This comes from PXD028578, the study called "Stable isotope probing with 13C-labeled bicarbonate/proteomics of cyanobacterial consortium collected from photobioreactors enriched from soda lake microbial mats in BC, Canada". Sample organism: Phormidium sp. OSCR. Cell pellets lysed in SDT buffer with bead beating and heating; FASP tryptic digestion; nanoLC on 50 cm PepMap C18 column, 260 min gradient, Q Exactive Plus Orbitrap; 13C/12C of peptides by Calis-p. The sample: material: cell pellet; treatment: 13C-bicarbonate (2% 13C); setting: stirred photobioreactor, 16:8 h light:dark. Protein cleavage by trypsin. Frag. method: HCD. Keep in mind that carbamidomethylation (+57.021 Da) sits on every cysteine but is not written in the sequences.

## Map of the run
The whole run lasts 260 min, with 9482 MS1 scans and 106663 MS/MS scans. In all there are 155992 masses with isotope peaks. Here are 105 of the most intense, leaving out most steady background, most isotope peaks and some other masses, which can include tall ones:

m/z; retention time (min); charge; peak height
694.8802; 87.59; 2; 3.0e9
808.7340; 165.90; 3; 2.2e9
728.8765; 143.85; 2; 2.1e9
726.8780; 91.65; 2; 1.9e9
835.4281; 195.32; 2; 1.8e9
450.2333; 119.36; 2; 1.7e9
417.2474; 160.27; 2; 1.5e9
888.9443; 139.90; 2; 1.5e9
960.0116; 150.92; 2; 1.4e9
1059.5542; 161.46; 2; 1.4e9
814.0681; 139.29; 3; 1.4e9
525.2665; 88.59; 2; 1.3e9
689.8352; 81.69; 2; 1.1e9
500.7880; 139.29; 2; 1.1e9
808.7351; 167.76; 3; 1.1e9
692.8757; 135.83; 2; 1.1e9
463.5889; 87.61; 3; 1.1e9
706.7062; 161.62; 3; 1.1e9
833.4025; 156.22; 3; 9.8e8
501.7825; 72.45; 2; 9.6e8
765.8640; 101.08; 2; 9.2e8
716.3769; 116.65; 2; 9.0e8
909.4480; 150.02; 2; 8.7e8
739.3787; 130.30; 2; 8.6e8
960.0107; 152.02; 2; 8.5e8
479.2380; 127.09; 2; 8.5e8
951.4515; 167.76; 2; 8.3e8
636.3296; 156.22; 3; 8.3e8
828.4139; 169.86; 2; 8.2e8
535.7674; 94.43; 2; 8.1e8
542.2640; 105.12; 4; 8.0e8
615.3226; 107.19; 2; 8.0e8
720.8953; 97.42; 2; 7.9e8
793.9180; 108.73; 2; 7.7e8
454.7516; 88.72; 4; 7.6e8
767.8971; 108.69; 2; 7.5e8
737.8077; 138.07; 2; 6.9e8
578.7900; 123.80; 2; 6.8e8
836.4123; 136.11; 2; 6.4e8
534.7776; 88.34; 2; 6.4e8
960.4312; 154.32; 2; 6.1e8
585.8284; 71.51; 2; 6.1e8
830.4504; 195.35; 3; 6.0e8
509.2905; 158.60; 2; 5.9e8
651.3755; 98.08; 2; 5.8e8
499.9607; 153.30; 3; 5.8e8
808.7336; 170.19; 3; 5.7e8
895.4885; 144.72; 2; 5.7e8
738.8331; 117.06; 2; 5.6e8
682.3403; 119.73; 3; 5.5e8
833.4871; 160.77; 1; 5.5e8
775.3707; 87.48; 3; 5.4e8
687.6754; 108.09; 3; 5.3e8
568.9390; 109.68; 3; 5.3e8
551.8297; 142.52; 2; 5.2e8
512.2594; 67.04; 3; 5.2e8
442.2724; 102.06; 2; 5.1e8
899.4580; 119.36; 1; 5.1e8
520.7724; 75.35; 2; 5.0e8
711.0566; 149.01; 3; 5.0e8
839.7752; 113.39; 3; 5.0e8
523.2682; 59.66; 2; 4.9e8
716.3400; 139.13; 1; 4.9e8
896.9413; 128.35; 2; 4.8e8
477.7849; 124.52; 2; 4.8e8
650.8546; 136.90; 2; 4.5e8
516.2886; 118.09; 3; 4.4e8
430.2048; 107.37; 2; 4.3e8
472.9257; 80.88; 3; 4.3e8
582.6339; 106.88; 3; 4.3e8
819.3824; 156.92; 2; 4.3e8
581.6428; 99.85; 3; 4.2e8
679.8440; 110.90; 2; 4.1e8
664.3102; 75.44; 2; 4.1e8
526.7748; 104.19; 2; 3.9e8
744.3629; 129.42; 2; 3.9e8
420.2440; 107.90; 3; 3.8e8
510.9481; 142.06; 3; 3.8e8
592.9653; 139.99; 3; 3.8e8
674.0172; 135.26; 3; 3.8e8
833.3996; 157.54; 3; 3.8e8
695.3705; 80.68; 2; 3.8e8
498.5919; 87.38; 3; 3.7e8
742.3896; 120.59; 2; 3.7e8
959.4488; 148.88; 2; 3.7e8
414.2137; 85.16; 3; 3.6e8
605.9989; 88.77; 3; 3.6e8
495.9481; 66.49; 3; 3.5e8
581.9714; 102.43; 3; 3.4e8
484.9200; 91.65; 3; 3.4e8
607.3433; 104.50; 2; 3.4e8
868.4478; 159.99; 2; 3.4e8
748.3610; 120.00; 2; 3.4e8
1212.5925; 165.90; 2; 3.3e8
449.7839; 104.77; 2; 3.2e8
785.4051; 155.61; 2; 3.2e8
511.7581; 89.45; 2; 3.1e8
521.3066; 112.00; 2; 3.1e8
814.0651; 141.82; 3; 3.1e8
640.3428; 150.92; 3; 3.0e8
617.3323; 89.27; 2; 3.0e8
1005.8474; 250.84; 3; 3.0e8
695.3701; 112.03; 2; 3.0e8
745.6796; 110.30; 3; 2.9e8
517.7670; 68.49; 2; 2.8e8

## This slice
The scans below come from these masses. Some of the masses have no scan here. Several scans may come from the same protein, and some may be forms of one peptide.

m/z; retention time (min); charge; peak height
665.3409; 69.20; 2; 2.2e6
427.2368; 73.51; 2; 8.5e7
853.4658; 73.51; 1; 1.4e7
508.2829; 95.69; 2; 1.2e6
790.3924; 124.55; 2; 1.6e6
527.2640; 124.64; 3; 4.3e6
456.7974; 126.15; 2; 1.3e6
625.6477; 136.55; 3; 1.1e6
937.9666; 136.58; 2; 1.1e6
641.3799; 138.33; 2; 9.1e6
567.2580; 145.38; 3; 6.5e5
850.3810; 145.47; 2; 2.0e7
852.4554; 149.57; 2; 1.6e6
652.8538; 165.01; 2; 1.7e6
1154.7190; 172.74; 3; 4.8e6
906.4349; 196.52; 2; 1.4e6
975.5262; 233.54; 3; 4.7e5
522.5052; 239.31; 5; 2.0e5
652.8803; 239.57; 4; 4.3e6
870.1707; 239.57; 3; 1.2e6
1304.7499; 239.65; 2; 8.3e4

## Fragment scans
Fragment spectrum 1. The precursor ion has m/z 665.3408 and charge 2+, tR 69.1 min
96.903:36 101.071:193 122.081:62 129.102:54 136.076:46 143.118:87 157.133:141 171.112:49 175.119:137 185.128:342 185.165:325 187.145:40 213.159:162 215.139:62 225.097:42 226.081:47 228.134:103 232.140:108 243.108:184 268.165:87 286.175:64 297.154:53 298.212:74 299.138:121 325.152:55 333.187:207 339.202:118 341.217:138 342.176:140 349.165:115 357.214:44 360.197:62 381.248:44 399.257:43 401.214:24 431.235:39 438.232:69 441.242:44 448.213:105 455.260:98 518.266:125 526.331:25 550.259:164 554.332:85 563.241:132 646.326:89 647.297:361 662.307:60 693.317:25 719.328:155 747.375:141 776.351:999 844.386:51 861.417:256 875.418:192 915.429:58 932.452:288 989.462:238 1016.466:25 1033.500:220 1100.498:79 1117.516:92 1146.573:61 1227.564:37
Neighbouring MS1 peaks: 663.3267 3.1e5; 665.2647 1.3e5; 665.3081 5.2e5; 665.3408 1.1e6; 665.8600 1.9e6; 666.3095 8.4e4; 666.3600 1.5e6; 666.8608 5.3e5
Ranking:
* IVQNVGGVDDTGR	99%
Annotated peaks: 101.071 (Q immonium); 175.119 (y1); 185.165 (a2); 213.159 (b2); 228.134 (int VQ); 232.140 (y2); 243.108 (int QN); 333.187 (y3); 341.217 (b3); 342.176 (int VQN); 438.232 (b4-NH3); 441.242 (int VQNV); 448.213 (y4); 455.260 (b4); 526.331 (a5); 550.259 (y11-H2O^2+); 554.332 (b5); 563.241 (y5); 662.307 (y6); 719.328 (y7); 776.351 (y8); 875.418 (y9); 989.462 (y10); 1100.498 (y11-NH3); 1117.516 (y11)

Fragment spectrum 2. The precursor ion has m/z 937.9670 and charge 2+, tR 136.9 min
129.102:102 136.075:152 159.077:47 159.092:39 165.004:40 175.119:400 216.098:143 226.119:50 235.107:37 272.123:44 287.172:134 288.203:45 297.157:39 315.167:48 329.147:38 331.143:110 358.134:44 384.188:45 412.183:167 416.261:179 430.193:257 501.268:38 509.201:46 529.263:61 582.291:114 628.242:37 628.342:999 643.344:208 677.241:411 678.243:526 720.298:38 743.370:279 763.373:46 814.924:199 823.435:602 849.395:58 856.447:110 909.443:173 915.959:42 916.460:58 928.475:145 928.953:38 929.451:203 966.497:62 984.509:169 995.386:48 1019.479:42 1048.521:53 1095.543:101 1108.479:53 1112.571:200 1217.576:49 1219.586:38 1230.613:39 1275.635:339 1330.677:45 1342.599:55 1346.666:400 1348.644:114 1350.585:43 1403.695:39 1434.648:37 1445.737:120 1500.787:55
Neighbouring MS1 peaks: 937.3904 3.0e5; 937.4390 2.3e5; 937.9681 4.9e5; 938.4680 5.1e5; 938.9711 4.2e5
Ranking:
* TGGVDVAYQQLDPDQIR	99%
Annotated peaks: 136.075 (Y immonium); 159.077 (b2); 175.119 (y1); 216.098 (b3); 235.107 (int AY); 272.123 (int GVD); 287.172 (a4); 288.203 (y2); 297.157 (b4-H2O); 315.167 (b4); 329.147 (int GGVD); 412.183 (b5-H2O); 416.261 (y3); 430.193 (b5); 501.268 (a6); 529.263 (b6); 582.291 (b7-H2O); 628.342 (y5); 743.370 (y6); 856.447 (y7); 928.953 (precursor-H2O^2+); 929.451 (precursor-NH3^2+); 966.497 (y8-H2O); 984.509 (y8); 1019.479 (b10); 1095.543 (y9-NH3); 1112.571 (y9); 1275.635 (y10); 1346.666 (y11); 1445.737 (y12)

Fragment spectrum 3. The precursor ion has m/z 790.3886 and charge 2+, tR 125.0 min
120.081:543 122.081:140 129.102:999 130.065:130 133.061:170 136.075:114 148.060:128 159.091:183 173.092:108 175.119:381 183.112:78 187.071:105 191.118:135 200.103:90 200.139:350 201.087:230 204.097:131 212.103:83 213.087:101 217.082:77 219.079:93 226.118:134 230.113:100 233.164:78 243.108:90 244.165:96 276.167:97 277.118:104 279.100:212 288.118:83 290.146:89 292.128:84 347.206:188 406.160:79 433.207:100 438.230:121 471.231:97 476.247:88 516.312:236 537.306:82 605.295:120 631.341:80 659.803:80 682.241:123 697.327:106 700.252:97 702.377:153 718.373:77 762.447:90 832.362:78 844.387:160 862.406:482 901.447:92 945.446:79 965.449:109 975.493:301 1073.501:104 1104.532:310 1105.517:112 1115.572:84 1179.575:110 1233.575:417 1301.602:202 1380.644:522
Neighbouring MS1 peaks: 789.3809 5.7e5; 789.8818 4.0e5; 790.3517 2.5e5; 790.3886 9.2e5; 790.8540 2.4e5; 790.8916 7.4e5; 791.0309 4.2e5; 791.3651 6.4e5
Ranking:
* AKFEEICADLIDR	65%
* AKFEELCADLIDR	20%
These differ only by I and L, which have the same mass.
Annotated peaks (best match): 120.081 (F immonium); 175.119 (y1); 183.112 (b2-NH3); 187.071 (int AD); 200.139 (b2); 277.118 (int FE); 290.146 (y2); 347.206 (b3); 406.160 (int FEE); 476.247 (b4); 516.312 (y4); 605.295 (b5); 631.341 (y5); 702.377 (y6); 718.373 (b6); 844.387 (y7-H2O); 862.406 (y7); 975.493 (y8); 1104.532 (y9); 1233.575 (y10); 1380.644 (y11)

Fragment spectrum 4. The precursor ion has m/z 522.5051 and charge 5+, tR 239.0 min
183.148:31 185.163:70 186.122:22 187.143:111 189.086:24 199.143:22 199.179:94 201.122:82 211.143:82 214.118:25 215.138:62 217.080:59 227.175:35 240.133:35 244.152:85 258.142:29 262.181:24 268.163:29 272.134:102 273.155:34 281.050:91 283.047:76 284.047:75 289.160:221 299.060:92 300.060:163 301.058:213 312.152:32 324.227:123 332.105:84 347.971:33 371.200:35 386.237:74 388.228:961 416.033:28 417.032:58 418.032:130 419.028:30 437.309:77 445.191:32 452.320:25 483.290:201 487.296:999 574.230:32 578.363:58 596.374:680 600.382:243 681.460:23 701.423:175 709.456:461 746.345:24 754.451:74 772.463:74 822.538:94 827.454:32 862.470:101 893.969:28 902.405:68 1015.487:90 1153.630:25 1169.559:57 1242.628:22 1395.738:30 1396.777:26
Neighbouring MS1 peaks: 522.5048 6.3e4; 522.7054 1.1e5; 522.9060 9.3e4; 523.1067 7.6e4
Ranking:
* SGKPLLIISEDIEKEALATLVVNR	99%
Annotated peaks: 183.148 (int PL-CO); 186.122 (int GK); 187.143 (int TL-CO); 189.086 (int SE-CO); 199.143 (int VV); 199.179 (int LL-CO); 201.122 (int IS); 211.143 (int PL); 214.118 (int VN); 215.138 (int TL); 217.080 (int SE); 227.175 (int LL); 240.133 (int EK-H2O); 244.152 (y4^2+); 258.142 (int EK); 272.134 (y2-NH3); 273.155 (b3); 289.160 (y2); 324.227 (int PLL); 332.105 (int SED); 371.200 (y3-NH3); 388.228 (y3); 437.309 (int PLLI); 445.191 (int ISED); 452.320 (int KPLL); 483.290 (b5); 487.296 (y4); 578.363 (b6-H2O); 596.374 (b6); 600.382 (y5); 681.460 (a7); 701.423 (y6); 709.456 (b7); 754.451 (y7-H2O); 772.463 (y7); 822.538 (b8); 862.470 (b16^2+); 893.969 (y16^2+); 1153.630 (b11)

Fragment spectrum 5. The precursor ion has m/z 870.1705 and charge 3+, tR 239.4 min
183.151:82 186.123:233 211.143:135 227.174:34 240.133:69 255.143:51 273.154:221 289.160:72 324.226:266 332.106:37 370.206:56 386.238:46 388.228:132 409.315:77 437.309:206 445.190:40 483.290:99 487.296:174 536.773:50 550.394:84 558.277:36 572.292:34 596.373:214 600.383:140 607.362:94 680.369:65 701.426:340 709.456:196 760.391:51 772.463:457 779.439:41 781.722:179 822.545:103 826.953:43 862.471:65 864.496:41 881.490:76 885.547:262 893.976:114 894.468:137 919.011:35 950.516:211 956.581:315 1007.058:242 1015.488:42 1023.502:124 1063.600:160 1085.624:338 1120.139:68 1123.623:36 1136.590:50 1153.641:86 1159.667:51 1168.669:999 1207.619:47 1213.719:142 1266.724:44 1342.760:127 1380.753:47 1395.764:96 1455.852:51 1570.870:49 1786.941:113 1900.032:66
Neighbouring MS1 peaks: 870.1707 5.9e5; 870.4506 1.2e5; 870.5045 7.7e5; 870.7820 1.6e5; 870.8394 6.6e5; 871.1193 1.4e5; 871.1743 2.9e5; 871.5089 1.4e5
Same neutral mass as scan 4, in a different charge state and at about the same time. The peaks in common include that scan's b16^2+, y2, y3, y4, y5, y6, y7 and y16^2+.
Ranking:
* SGKPLLIISEDIEKEALATLVVNR	99%
Annotated peaks: 186.123 (int GK); 211.143 (int PL); 227.174 (int LL); 255.143 (b3-H2O); 273.154 (b3); 289.160 (y2); 324.226 (int PLL); 332.106 (int SED); 370.206 (b4); 388.228 (y3); 437.309 (int PLLI); 445.190 (int ISED); 483.290 (b5); 487.296 (y4); 550.394 (int PLLII); 596.373 (b6); 600.383 (y5); 607.362 (y11^2+); 701.426 (y6); 709.456 (b7); 772.463 (y7); 822.545 (b8); 826.953 (b15^2+); 862.471 (b16^2+); 864.496 (precursor-NH3^3+); 885.547 (y8); 893.976 (y16^2+); 919.011 (b17^2+); 950.516 (y17^2+); 956.581 (y9); 1007.058 (y18^2+); 1063.600 (y19^2+); 1085.624 (y10); 1120.139 (y20^2+); 1153.641 (b11); 1159.667 (y21-H2O^2+); 1168.669 (y21^2+); 1213.719 (y11); 1266.724 (b12); 1342.760 (y12); 1395.764 (b13); 1455.852 (y13); 1570.870 (y14); 1786.941 (y16); 1900.032 (y17)

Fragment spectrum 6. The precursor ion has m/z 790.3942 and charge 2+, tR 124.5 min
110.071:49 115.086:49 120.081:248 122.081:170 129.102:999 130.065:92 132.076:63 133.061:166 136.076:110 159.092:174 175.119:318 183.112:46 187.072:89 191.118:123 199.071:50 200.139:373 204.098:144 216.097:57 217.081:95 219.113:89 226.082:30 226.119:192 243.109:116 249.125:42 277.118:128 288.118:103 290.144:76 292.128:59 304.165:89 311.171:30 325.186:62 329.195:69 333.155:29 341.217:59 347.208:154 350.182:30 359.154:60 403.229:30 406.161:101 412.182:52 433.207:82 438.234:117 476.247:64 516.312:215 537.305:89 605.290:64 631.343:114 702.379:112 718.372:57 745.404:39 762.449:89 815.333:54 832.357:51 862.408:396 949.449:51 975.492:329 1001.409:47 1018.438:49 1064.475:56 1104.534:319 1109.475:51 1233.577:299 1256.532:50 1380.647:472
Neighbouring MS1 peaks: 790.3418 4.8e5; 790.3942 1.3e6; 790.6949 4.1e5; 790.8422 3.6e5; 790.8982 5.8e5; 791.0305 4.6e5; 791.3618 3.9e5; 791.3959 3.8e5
Ranking:
* AKFEEICADLIDR	75%
* AKFEELCADLIDR	25%
These differ only by I and L, which have the same mass.
Annotated peaks (best match): 120.081 (F immonium); 175.119 (y1); 183.112 (b2-NH3); 187.072 (int AD); 200.139 (b2); 249.125 (int FE-CO); 277.118 (int FE); 290.144 (y2); 329.195 (b3-H2O); 347.208 (b3); 403.229 (y3); 406.161 (int FEE); 476.247 (b4); 516.312 (y4); 605.290 (b5); 631.343 (y5); 702.379 (y6); 718.372 (b6); 862.408 (y7); 949.449 (b8); 975.492 (y8); 1064.475 (b9); 1104.534 (y9); 1233.577 (y10); 1380.647 (y11)

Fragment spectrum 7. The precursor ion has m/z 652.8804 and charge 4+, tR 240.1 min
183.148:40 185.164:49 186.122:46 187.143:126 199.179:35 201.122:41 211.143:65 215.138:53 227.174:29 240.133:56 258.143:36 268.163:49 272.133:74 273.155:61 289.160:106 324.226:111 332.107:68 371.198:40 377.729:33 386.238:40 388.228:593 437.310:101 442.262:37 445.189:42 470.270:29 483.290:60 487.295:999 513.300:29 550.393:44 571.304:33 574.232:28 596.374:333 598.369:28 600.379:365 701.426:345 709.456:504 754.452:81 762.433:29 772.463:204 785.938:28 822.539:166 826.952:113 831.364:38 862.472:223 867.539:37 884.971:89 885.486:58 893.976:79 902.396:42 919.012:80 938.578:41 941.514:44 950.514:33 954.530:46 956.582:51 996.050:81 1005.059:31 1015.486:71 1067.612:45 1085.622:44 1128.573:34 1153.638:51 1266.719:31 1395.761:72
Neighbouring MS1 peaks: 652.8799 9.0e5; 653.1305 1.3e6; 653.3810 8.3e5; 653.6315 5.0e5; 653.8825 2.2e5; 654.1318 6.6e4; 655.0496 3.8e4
The same neutral mass as scan 5, at another charge. Recurring here: scan 5's y4, y5, y6, y7, y9, y10, y16^2+ and y17^2+.
Ranking:
* SGKPLLIISEDIEKEALATLVVNR	99%
Annotated peaks: 183.148 (int PL-CO); 186.122 (int GK); 187.143 (int TL-CO); 199.179 (int LL-CO); 201.122 (int IS); 211.143 (int PL); 215.138 (int TL); 227.174 (int LL); 240.133 (int EK-H2O); 258.143 (int EK); 272.133 (y2-NH3); 273.155 (b3); 289.160 (y2); 324.226 (int PLL); 332.107 (int SED); 371.198 (y3-NH3); 377.729 (y7-H2O^2+); 388.228 (y3); 437.310 (int PLLI); 442.262 (int KEAL); 445.189 (int ISED); 470.270 (y4-NH3); 483.290 (b5); 487.295 (y4); 550.393 (int PLLII); 596.374 (b6); 600.379 (y5); 701.426 (y6); 709.456 (b7); 754.452 (y7-H2O); 762.433 (b14^2+); 772.463 (y7); 785.938 (y14^2+); 822.539 (b8); 826.952 (b15^2+); 862.472 (b16^2+); 867.539 (y8-H2O); 884.971 (y16-H2O^2+); 893.976 (y16^2+); 919.012 (b17^2+); 938.578 (y9-H2O); 941.514 (y17-H2O^2+); 950.514 (y17^2+); 954.530 (b18^2+); 956.582 (y9); 996.050 (b19-H2O^2+); 1005.059 (b19^2+); 1067.612 (y10-H2O); 1085.622 (y10); 1153.638 (b11); 1266.719 (b12); 1395.761 (b13)

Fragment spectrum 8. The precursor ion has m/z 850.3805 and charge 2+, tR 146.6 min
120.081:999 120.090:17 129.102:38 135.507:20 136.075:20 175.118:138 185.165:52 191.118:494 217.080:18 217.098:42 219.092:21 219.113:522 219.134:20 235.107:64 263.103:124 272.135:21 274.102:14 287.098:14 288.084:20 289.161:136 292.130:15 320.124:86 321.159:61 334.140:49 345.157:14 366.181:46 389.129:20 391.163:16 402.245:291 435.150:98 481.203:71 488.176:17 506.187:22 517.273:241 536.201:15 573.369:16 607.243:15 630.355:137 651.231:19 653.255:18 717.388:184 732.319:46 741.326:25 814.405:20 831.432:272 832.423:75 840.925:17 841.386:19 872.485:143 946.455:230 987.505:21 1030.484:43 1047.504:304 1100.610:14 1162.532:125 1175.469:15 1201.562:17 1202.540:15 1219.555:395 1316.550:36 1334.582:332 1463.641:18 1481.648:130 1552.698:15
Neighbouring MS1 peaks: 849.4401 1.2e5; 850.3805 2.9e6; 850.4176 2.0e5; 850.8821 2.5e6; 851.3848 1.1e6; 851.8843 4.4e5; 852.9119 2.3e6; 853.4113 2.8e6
Ranking:
* FAFDGDTDNSLDLNR	99%
Annotated peaks: 120.081 (F immonium); 175.118 (y1); 191.118 (a2); 217.080 (int DT); 219.113 (b2); 235.107 (int FD-CO); 263.103 (int FD); 272.135 (y2-NH3); 274.102 (int GDT); 288.084 (int DGD); 289.161 (y2); 320.124 (int FDG); 334.140 (int AFD); 366.181 (b3); 389.129 (int DGDT); 391.163 (int AFDG); 402.245 (y3); 435.150 (int FDGD); 481.203 (b4); 517.273 (y4); 630.355 (y5); 653.255 (b6); 717.388 (y6); 732.319 (y13-H2O^2+); 741.326 (y13^2+); 814.405 (y7-NH3); 831.432 (y7); 946.455 (y8); 1030.484 (y9-NH3); 1047.504 (y9); 1162.532 (y10); 1219.555 (y11); 1334.582 (y12); 1463.641 (y13-H2O); 1481.648 (y13); 1552.698 (y14)

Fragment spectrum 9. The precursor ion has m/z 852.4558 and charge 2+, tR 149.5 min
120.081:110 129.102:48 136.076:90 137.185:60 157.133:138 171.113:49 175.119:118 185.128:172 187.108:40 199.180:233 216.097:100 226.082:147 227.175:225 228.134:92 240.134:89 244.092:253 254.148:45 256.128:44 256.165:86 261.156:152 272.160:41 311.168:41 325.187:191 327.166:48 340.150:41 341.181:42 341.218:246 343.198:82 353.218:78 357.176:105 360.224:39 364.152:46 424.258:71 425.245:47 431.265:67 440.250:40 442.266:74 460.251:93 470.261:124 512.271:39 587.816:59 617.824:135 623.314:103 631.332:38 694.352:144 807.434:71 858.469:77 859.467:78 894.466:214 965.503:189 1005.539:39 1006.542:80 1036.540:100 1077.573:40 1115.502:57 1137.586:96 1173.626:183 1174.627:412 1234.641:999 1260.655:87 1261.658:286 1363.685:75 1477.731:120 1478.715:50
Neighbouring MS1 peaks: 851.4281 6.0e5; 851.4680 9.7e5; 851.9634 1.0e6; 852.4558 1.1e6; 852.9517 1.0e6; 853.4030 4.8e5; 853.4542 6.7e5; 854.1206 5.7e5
Ranking:
* IINEPTAASLAYGLDR	65%
* ILNEPTAASLAYGLDR	30%
These differ only by I and L, which have the same mass.
Annotated peaks (best match): 136.076 (Y immonium); 157.133 (int LA-CO); 171.113 (int GL); 175.119 (y1); 185.128 (int LA); 199.180 (a2); 216.097 (int NE-CO); 226.082 (int NE-H2O); 227.175 (b2); 228.134 (int IN); 244.092 (int NE); 254.148 (int ASL-H2O); 272.160 (int ASL); 341.181 (int PTAA); 341.218 (b3); 343.198 (int AASL); 357.176 (int INE); 442.266 (a4); 460.251 (y4); 470.261 (b4); 617.824 (y12^2+); 623.314 (y5); 694.352 (y6); 807.434 (y7); 894.466 (y8); 965.503 (y9); 1036.540 (y10); 1137.586 (y11); 1234.641 (y12); 1363.685 (y13); 1477.731 (y14)

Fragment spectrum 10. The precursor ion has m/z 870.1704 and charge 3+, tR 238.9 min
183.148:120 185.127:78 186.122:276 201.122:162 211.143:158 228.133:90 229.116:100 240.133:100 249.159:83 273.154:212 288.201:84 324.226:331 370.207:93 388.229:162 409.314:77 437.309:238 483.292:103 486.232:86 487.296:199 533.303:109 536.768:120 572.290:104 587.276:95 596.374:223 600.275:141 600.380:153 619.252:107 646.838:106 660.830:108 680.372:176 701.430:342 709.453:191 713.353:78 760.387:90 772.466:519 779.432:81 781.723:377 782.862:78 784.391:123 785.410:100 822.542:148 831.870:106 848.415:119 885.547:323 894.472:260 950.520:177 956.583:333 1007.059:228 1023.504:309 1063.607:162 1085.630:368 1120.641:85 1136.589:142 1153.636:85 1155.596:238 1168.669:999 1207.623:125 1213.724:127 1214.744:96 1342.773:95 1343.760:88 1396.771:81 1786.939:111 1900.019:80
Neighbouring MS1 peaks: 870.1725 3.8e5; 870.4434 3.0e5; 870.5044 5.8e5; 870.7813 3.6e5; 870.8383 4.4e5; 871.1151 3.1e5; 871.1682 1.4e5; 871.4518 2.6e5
Same neutral mass as scan 4, at another charge and at about the same time. The peaks in common include scan 4's b7, b8, b11, y3, y4, y5, y6 and y7.
Ranking:
* SGKPLLIISEDIEKEALATLVVNR	99%
Annotated peaks: 183.148 (int PL-CO); 185.127 (int AL); 186.122 (int GK); 201.122 (int IS); 211.143 (int PL); 229.116 (int DI); 273.154 (b3); 324.226 (int PLL); 370.207 (b4); 388.229 (y3); 437.309 (int PLLI); 483.292 (b5); 487.296 (y4); 596.374 (b6); 600.380 (y5); 701.430 (y6); 709.453 (b7); 772.466 (y7); 822.542 (b8); 885.547 (y8); 950.520 (y17^2+); 956.583 (y9); 1007.059 (y18^2+); 1063.607 (y19^2+); 1085.630 (y10); 1153.636 (b11); 1168.669 (y21^2+); 1213.724 (y11); 1342.773 (y12); 1786.939 (y16); 1900.019 (y17)

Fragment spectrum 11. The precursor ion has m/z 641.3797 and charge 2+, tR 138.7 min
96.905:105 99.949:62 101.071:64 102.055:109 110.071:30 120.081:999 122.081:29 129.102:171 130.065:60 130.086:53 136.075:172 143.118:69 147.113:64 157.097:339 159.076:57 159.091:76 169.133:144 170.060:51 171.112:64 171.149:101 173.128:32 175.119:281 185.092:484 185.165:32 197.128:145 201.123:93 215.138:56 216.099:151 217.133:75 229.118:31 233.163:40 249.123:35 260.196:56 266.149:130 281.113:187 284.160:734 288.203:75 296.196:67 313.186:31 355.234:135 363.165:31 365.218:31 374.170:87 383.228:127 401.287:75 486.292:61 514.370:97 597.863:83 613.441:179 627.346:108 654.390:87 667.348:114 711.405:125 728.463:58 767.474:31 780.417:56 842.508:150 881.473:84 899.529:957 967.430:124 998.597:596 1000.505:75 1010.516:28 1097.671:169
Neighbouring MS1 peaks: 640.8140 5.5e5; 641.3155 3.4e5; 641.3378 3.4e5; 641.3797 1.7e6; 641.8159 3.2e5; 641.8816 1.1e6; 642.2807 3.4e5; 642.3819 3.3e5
Ranking:
* SPVVGNDVIILR	99%
Annotated peaks: 157.097 (a2); 169.133 (int PV-CO); 175.119 (y1); 185.092 (b2); 197.128 (int PV); 266.149 (b3-H2O); 284.160 (b3); 288.203 (y2); 296.196 (int PVV); 355.234 (a4); 365.218 (b4-H2O); 383.228 (b4); 401.287 (y3); 514.370 (y4); 597.863 (y11^2+); 613.441 (y5); 728.463 (y6); 842.508 (y7); 881.473 (b9); 899.529 (y8); 998.597 (y9); 1097.671 (y10)

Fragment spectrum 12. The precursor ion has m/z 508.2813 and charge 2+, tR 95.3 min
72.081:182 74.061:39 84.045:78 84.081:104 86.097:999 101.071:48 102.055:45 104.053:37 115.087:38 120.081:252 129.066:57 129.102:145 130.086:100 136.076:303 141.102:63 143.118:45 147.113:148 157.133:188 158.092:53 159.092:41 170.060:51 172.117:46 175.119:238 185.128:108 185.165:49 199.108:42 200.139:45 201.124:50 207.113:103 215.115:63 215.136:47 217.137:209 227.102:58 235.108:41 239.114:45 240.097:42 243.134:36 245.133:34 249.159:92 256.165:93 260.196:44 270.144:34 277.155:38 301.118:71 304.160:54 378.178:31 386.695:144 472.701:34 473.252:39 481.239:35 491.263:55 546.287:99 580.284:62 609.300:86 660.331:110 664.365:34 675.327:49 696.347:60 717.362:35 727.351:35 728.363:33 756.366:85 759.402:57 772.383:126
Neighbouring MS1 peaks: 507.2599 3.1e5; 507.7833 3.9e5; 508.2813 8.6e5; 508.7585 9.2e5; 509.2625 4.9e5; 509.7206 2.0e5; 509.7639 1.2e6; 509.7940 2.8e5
Ranking:
* HTLEQFIK	99%
Annotated peaks: 74.061 (T immonium); 84.045 (E-H2O immonium); 84.081 (K-NH3 immonium); 86.097 (L/I immonium); 101.071 (Q immonium); 102.055 (E immonium); 120.081 (F immonium); 129.102 (y1-H2O); 130.086 (y1-NH3); 147.113 (y1); 239.114 (b2); 260.196 (y2); 481.239 (b4); 609.300 (b5); 664.365 (y5); 756.366 (b6)

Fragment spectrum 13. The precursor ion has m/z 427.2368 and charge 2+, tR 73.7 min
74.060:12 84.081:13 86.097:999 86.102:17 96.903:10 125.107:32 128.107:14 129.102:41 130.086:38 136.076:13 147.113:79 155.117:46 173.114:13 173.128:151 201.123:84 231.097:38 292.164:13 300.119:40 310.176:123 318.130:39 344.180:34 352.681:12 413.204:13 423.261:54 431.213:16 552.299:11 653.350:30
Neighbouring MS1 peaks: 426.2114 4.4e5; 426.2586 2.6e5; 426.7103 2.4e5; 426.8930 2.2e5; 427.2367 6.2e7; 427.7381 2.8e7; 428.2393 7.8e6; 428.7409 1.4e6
Ranking:
* LSTELYK	99%
Annotated peaks: 74.060 (T immonium); 84.081 (K-NH3 immonium); 86.097 (L/I immonium); 129.102 (y1-H2O); 130.086 (y1-NH3); 136.076 (Y immonium); 147.113 (y1); 173.128 (a2); 201.123 (b2); 231.097 (int TE); 292.164 (y2-H2O); 300.119 (int STE-H2O); 310.176 (y2); 318.130 (int STE); 344.180 (int TEL); 413.204 (b4-H2O); 423.261 (y3); 431.213 (b4); 552.299 (y4); 653.350 (y5)

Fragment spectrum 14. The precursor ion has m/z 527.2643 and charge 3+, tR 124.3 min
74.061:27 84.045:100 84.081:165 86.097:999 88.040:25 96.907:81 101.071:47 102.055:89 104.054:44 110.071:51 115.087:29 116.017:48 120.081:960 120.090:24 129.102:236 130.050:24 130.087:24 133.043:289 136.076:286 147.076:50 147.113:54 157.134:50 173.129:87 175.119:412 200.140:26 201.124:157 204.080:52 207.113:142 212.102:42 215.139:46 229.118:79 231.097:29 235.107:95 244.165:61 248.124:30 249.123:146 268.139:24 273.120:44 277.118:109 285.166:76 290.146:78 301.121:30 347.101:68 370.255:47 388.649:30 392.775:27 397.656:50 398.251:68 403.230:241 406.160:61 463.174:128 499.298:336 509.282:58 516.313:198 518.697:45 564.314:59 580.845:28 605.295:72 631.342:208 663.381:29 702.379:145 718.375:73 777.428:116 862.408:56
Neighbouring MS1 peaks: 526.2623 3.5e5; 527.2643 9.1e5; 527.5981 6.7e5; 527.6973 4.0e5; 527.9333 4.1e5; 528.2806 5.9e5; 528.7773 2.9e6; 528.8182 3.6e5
Ranking:
* AKFEEICADLIDR	75%
* AKFEELCADLIDR	25%
These differ only by I and L, which have the same mass.
Annotated peaks (best match): 84.045 (E-H2O immonium); 84.081 (K-NH3 immonium); 86.097 (L/I immonium); 88.040 (D immonium); 102.055 (E immonium); 120.081 (F immonium); 133.043 (C(cam) immonium); 175.119 (y1); 200.140 (b2); 201.124 (int DL-CO); 229.118 (int DL); 249.123 (int FE-CO); 273.120 (y2-NH3); 277.118 (int FE); 290.146 (y2); 347.101 (int CAD); 403.230 (y3); 406.160 (int FEE); 516.313 (y4); 605.295 (b5); 631.342 (y5); 702.379 (y6); 718.375 (b6); 862.408 (y7)

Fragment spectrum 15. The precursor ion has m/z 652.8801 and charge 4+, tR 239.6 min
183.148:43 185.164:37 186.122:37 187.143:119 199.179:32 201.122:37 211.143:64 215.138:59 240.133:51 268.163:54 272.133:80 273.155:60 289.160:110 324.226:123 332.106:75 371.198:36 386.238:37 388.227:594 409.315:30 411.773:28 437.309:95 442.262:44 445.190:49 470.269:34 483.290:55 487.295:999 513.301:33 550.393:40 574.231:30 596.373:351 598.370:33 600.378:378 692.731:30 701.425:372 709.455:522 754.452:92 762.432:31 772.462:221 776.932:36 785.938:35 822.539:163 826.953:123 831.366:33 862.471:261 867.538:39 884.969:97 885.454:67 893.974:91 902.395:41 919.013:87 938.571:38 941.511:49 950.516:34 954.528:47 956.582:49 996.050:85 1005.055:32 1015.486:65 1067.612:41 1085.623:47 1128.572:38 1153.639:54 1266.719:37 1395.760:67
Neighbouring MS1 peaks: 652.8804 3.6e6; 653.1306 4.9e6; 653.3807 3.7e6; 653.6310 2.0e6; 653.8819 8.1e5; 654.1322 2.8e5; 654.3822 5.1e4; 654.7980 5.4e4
The same precursor as scan 7. The peaks in common include that scan's y5, y6, y7, y9, y10, y14^2+, y16^2+ and y17^2+.
Ranking:
* SGKPLLIISEDIEKEALATLVVNR	99%
Annotated peaks: 183.148 (int PL-CO); 186.122 (int GK); 187.143 (int TL-CO); 201.122 (int IS); 211.143 (int PL); 215.138 (int TL); 272.133 (y2-NH3); 273.155 (b3); 289.160 (y2); 324.226 (int PLL); 332.106 (int SED); 371.198 (y3-NH3); 388.227 (y3); 411.773 (b8^2+); 437.309 (int PLLI); 442.262 (int KEAL); 445.190 (int ISED); 470.269 (y4-NH3); 483.290 (b5); 487.295 (y4); 550.393 (int PLLII); 596.373 (b6); 600.378 (y5); 701.425 (y6); 709.455 (b7); 754.452 (y7-H2O); 762.432 (b14^2+); 772.462 (y7); 776.932 (y14-H2O^2+); 785.938 (y14^2+); 822.539 (b8); 826.953 (b15^2+); 862.471 (b16^2+); 867.538 (y8-H2O); 884.969 (y16-H2O^2+); 885.454 (y16-NH3^2+); 893.974 (y16^2+); 919.013 (b17^2+); 938.571 (y9-H2O); 941.511 (y17-H2O^2+); 950.516 (y17^2+); 954.528 (b18^2+); 956.582 (y9); 996.050 (b19-H2O^2+); 1005.055 (b19^2+); 1067.612 (y10-H2O); 1085.623 (y10); 1153.639 (b11); 1266.719 (b12); 1395.760 (b13)

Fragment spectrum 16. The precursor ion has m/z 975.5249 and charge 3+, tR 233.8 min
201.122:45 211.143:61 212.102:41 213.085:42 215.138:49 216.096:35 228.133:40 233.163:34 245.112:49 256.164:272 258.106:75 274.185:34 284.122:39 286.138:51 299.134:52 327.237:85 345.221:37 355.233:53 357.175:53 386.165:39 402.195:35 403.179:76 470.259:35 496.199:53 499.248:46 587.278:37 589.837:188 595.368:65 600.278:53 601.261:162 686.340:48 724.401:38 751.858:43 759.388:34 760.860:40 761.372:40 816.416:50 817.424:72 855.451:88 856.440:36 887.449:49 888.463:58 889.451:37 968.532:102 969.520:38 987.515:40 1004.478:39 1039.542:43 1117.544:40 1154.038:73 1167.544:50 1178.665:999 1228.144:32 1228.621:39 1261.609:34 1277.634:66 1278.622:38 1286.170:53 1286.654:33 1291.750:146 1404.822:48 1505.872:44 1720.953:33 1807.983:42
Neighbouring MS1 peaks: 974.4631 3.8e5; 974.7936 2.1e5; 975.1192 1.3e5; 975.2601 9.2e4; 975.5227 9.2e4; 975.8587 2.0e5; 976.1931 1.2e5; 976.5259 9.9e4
Ranking:
* IAAVDSEGNFLSSQ[Deamidated]VLIPILMEHLAVR picked at isotope +1	50%
* IAAVDSEGNFLSSQVLIPILMEHLAVR picked at isotope +2	30%
* IAAVDSEGN[Deamidated]FLSSQVLIPILMEHLAVR picked at isotope +1	10%
The extra dalton could be deamidation or an isotope peak.
Annotated peaks (best match): 201.122 (int LS); 211.143 (int IP); 256.164 (b3); 274.185 (y2); 286.138 (int AVD); 327.237 (a4); 345.221 (y3); 355.233 (b4); 357.175 (int AAVD); 403.179 (int SSQ[Deamidated]V); 470.259 (b5); 589.837 (y10^2+); 595.368 (y5); 686.340 (b7); 724.401 (y6); 855.451 (y7); 968.532 (y8); 969.520 (precursor-NH3^3+); 1004.478 (b10); 1117.544 (b11); 1178.665 (y10); 1291.750 (y11); 1404.822 (y12)

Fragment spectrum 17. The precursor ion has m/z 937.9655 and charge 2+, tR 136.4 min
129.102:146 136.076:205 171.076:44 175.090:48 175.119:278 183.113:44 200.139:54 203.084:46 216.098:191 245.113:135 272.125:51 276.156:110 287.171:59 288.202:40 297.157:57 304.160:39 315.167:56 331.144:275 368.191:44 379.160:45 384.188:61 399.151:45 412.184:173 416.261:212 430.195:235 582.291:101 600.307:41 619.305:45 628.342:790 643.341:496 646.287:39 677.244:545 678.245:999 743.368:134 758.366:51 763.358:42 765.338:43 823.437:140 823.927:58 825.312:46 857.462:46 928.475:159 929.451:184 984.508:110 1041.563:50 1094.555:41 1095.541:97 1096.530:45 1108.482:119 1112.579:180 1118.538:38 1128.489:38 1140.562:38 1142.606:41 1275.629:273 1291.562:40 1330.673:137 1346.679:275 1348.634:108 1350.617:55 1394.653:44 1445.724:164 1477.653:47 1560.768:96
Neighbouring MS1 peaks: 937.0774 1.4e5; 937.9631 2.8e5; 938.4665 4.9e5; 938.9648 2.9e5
Same precursor as scan 2. Recurring here: that scan's y3, y5, y6, y8, y9, y10, y11 and y12.
Ranking:
* TGGVDVAYQQLDPDQIR	99%
Annotated peaks: 136.076 (Y immonium); 175.119 (y1); 216.098 (b3); 272.125 (int GVD); 287.171 (a4); 288.202 (y2); 297.157 (b4-H2O); 315.167 (b4); 412.184 (b5-H2O); 416.261 (y3); 430.195 (b5); 582.291 (b7-H2O); 600.307 (b7); 628.342 (y5); 743.368 (y6); 763.358 (b8); 929.451 (precursor-NH3^2+); 984.508 (y8); 1094.555 (y9-H2O); 1095.541 (y9-NH3); 1112.579 (y9); 1275.629 (y10); 1346.679 (y11); 1445.724 (y12); 1560.768 (y13)

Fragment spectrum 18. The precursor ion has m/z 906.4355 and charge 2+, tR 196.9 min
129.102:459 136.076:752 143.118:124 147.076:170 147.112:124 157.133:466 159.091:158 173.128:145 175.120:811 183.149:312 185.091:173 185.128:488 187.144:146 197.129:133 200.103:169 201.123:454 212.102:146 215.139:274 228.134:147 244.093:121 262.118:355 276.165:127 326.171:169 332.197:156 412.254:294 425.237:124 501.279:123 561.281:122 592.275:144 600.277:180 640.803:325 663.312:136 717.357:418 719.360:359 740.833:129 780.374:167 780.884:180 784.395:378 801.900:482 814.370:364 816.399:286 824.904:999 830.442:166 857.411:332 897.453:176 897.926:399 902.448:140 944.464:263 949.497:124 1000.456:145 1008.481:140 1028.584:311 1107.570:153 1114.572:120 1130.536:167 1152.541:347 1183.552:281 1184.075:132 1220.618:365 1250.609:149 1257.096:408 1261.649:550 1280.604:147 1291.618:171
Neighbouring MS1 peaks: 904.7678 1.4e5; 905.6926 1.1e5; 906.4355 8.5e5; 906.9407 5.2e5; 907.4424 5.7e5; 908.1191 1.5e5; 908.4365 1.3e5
Ranking: none found

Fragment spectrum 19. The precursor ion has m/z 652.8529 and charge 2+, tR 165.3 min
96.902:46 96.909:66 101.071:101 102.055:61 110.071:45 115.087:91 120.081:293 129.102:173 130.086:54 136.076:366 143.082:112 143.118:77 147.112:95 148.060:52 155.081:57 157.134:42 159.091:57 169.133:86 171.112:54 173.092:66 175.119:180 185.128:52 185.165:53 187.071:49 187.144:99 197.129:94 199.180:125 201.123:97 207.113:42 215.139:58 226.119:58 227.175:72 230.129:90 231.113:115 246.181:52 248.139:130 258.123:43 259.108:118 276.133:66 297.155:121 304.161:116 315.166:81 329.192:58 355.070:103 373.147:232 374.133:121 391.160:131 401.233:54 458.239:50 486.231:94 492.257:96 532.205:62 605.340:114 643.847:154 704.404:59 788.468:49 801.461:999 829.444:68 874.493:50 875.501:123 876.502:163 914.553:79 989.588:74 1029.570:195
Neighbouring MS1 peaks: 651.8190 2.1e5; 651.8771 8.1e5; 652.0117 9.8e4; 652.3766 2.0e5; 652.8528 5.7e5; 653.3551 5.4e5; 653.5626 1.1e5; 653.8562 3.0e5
Ranking:
* QFDIPVIYGPR	99%
Annotated peaks: 101.071 (a1); 120.081 (F immonium); 136.076 (Y immonium); 155.081 (int GP); 169.133 (int PV-CO); 175.119 (y1); 197.129 (int PV); 248.139 (a2); 258.123 (b2-H2O); 259.108 (b2-NH3); 276.133 (b2); 329.192 (y3); 373.147 (b3-H2O); 374.133 (b3-NH3); 391.160 (b3); 401.233 (y7^2+); 486.231 (b4-H2O); 492.257 (y4); 605.340 (y5); 643.847 (precursor-H2O^2+); 704.404 (y6); 801.461 (y7); 1029.570 (y9)

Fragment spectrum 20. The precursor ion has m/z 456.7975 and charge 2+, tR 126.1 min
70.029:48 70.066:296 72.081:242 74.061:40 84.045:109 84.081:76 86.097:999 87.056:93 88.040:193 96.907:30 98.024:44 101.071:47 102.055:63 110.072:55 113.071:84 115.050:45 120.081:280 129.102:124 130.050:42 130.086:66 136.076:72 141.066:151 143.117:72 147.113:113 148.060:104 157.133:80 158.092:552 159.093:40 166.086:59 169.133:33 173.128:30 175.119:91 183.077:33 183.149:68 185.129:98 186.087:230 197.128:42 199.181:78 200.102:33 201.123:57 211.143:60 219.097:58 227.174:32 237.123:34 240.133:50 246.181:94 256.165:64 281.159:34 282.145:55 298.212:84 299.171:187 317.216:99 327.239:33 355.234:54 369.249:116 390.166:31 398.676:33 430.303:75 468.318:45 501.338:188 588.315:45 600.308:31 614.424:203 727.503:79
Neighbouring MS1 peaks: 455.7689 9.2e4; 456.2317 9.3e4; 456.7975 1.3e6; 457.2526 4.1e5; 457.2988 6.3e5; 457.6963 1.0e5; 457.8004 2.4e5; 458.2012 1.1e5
Ranking:
* NALIALAVK	99%
Annotated peaks: 72.081 (V immonium); 84.081 (K-NH3 immonium); 86.097 (L/I immonium); 87.056 (a1); 129.102 (y1-H2O); 130.086 (y1-NH3); 147.113 (y1); 157.133 (int AL-CO); 158.092 (a2); 185.129 (int AL); 186.087 (b2); 199.181 (int LI-CO); 227.174 (int LI); 246.181 (y2); 256.165 (int ALA); 281.159 (b3-H2O); 282.145 (b3-NH3); 298.212 (int ALI); 299.171 (b3); 317.216 (y3); 355.234 (int ALAV); 369.249 (int ALIA); 430.303 (y4); 501.338 (y5); 614.424 (y6); 727.503 (y7)

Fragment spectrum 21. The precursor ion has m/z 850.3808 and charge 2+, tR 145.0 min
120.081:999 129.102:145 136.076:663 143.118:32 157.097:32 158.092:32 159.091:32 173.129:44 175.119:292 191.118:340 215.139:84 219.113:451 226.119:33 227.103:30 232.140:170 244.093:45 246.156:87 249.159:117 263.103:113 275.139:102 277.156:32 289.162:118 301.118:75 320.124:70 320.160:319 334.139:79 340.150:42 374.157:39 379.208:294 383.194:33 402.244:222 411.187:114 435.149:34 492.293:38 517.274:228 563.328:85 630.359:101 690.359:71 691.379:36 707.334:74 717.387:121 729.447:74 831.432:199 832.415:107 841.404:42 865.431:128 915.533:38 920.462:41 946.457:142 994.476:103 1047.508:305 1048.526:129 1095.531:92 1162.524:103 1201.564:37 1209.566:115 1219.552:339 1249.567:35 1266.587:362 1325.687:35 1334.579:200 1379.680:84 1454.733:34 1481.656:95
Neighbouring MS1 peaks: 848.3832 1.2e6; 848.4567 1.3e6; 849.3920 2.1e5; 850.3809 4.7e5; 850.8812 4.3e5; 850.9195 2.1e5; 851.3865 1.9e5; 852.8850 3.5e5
The same precursor as scan 8, but 2 min earlier. The peaks in common include scan 8's y6, y7, y8, y9, y10, y11, y12 and y13.
Ranking:
* FAFDGDTDNSLDLNR	99%
Annotated peaks: 120.081 (F immonium); 158.092 (y1-NH3); 175.119 (y1); 191.118 (a2); 219.113 (b2); 263.103 (int FD); 289.162 (y2); 320.124 (int FDG); 334.139 (int AFD); 402.244 (y3); 435.149 (int FDGD); 517.274 (y4); 630.359 (y5); 717.387 (y6); 831.432 (y7); 946.457 (y8); 1047.508 (y9); 1162.524 (y10); 1219.552 (y11); 1334.579 (y12); 1481.656 (y13)

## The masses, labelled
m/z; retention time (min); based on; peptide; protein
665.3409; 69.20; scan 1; IVQNVGGVDDTGR; -
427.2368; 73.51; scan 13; LSTELYK; -
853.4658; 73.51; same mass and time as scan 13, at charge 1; LSTELYK; -
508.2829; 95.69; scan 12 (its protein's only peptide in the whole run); HTLEQFIK; NB-ARC domain-containing protein (A0A1U7J501) (rests on one peptide)
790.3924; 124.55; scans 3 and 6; AKFEEICADLIDR (I or L uncertain); dnaK
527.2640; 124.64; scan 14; AKFEEICADLIDR (I or L uncertain); dnaK
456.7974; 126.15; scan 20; NALIALAVK; -
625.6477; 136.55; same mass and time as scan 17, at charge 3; TGGVDVAYQQLDPDQIR; -
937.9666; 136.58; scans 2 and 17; TGGVDVAYQQLDPDQIR; -
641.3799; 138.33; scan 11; SPVVGNDVIILR; -
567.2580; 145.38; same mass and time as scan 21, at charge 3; FAFDGDTDNSLDLNR; -
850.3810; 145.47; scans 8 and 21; FAFDGDTDNSLDLNR; -
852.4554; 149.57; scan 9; IINEPTAASLAYGLDR (I or L uncertain); dnaK
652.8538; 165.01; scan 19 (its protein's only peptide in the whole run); QFDIPVIYGPR; rnj (rests on one peptide)
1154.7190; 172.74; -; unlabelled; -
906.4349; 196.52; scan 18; unlabelled; -
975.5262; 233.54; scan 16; IAAVDSEGNFLSSQ[Deamidated]VLIPILMEHLAVR picked at isotope +1 (uncertain); -
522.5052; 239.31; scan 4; SGKPLLIISEDIEKEALATLVVNR; -
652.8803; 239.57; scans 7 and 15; SGKPLLIISEDIEKEALATLVVNR; -
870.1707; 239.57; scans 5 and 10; SGKPLLIISEDIEKEALATLVVNR; -
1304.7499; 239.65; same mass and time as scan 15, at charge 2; SGKPLLIISEDIEKEALATLVVNR; -

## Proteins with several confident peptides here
- Scans 3, 6, 9 and 14: 2 peptides of Chaperone protein DnaK (dnaK, A0A1U7J481, Phormidium tenue). These scans cover residues 167-182 and 297-309 of its 635 residues.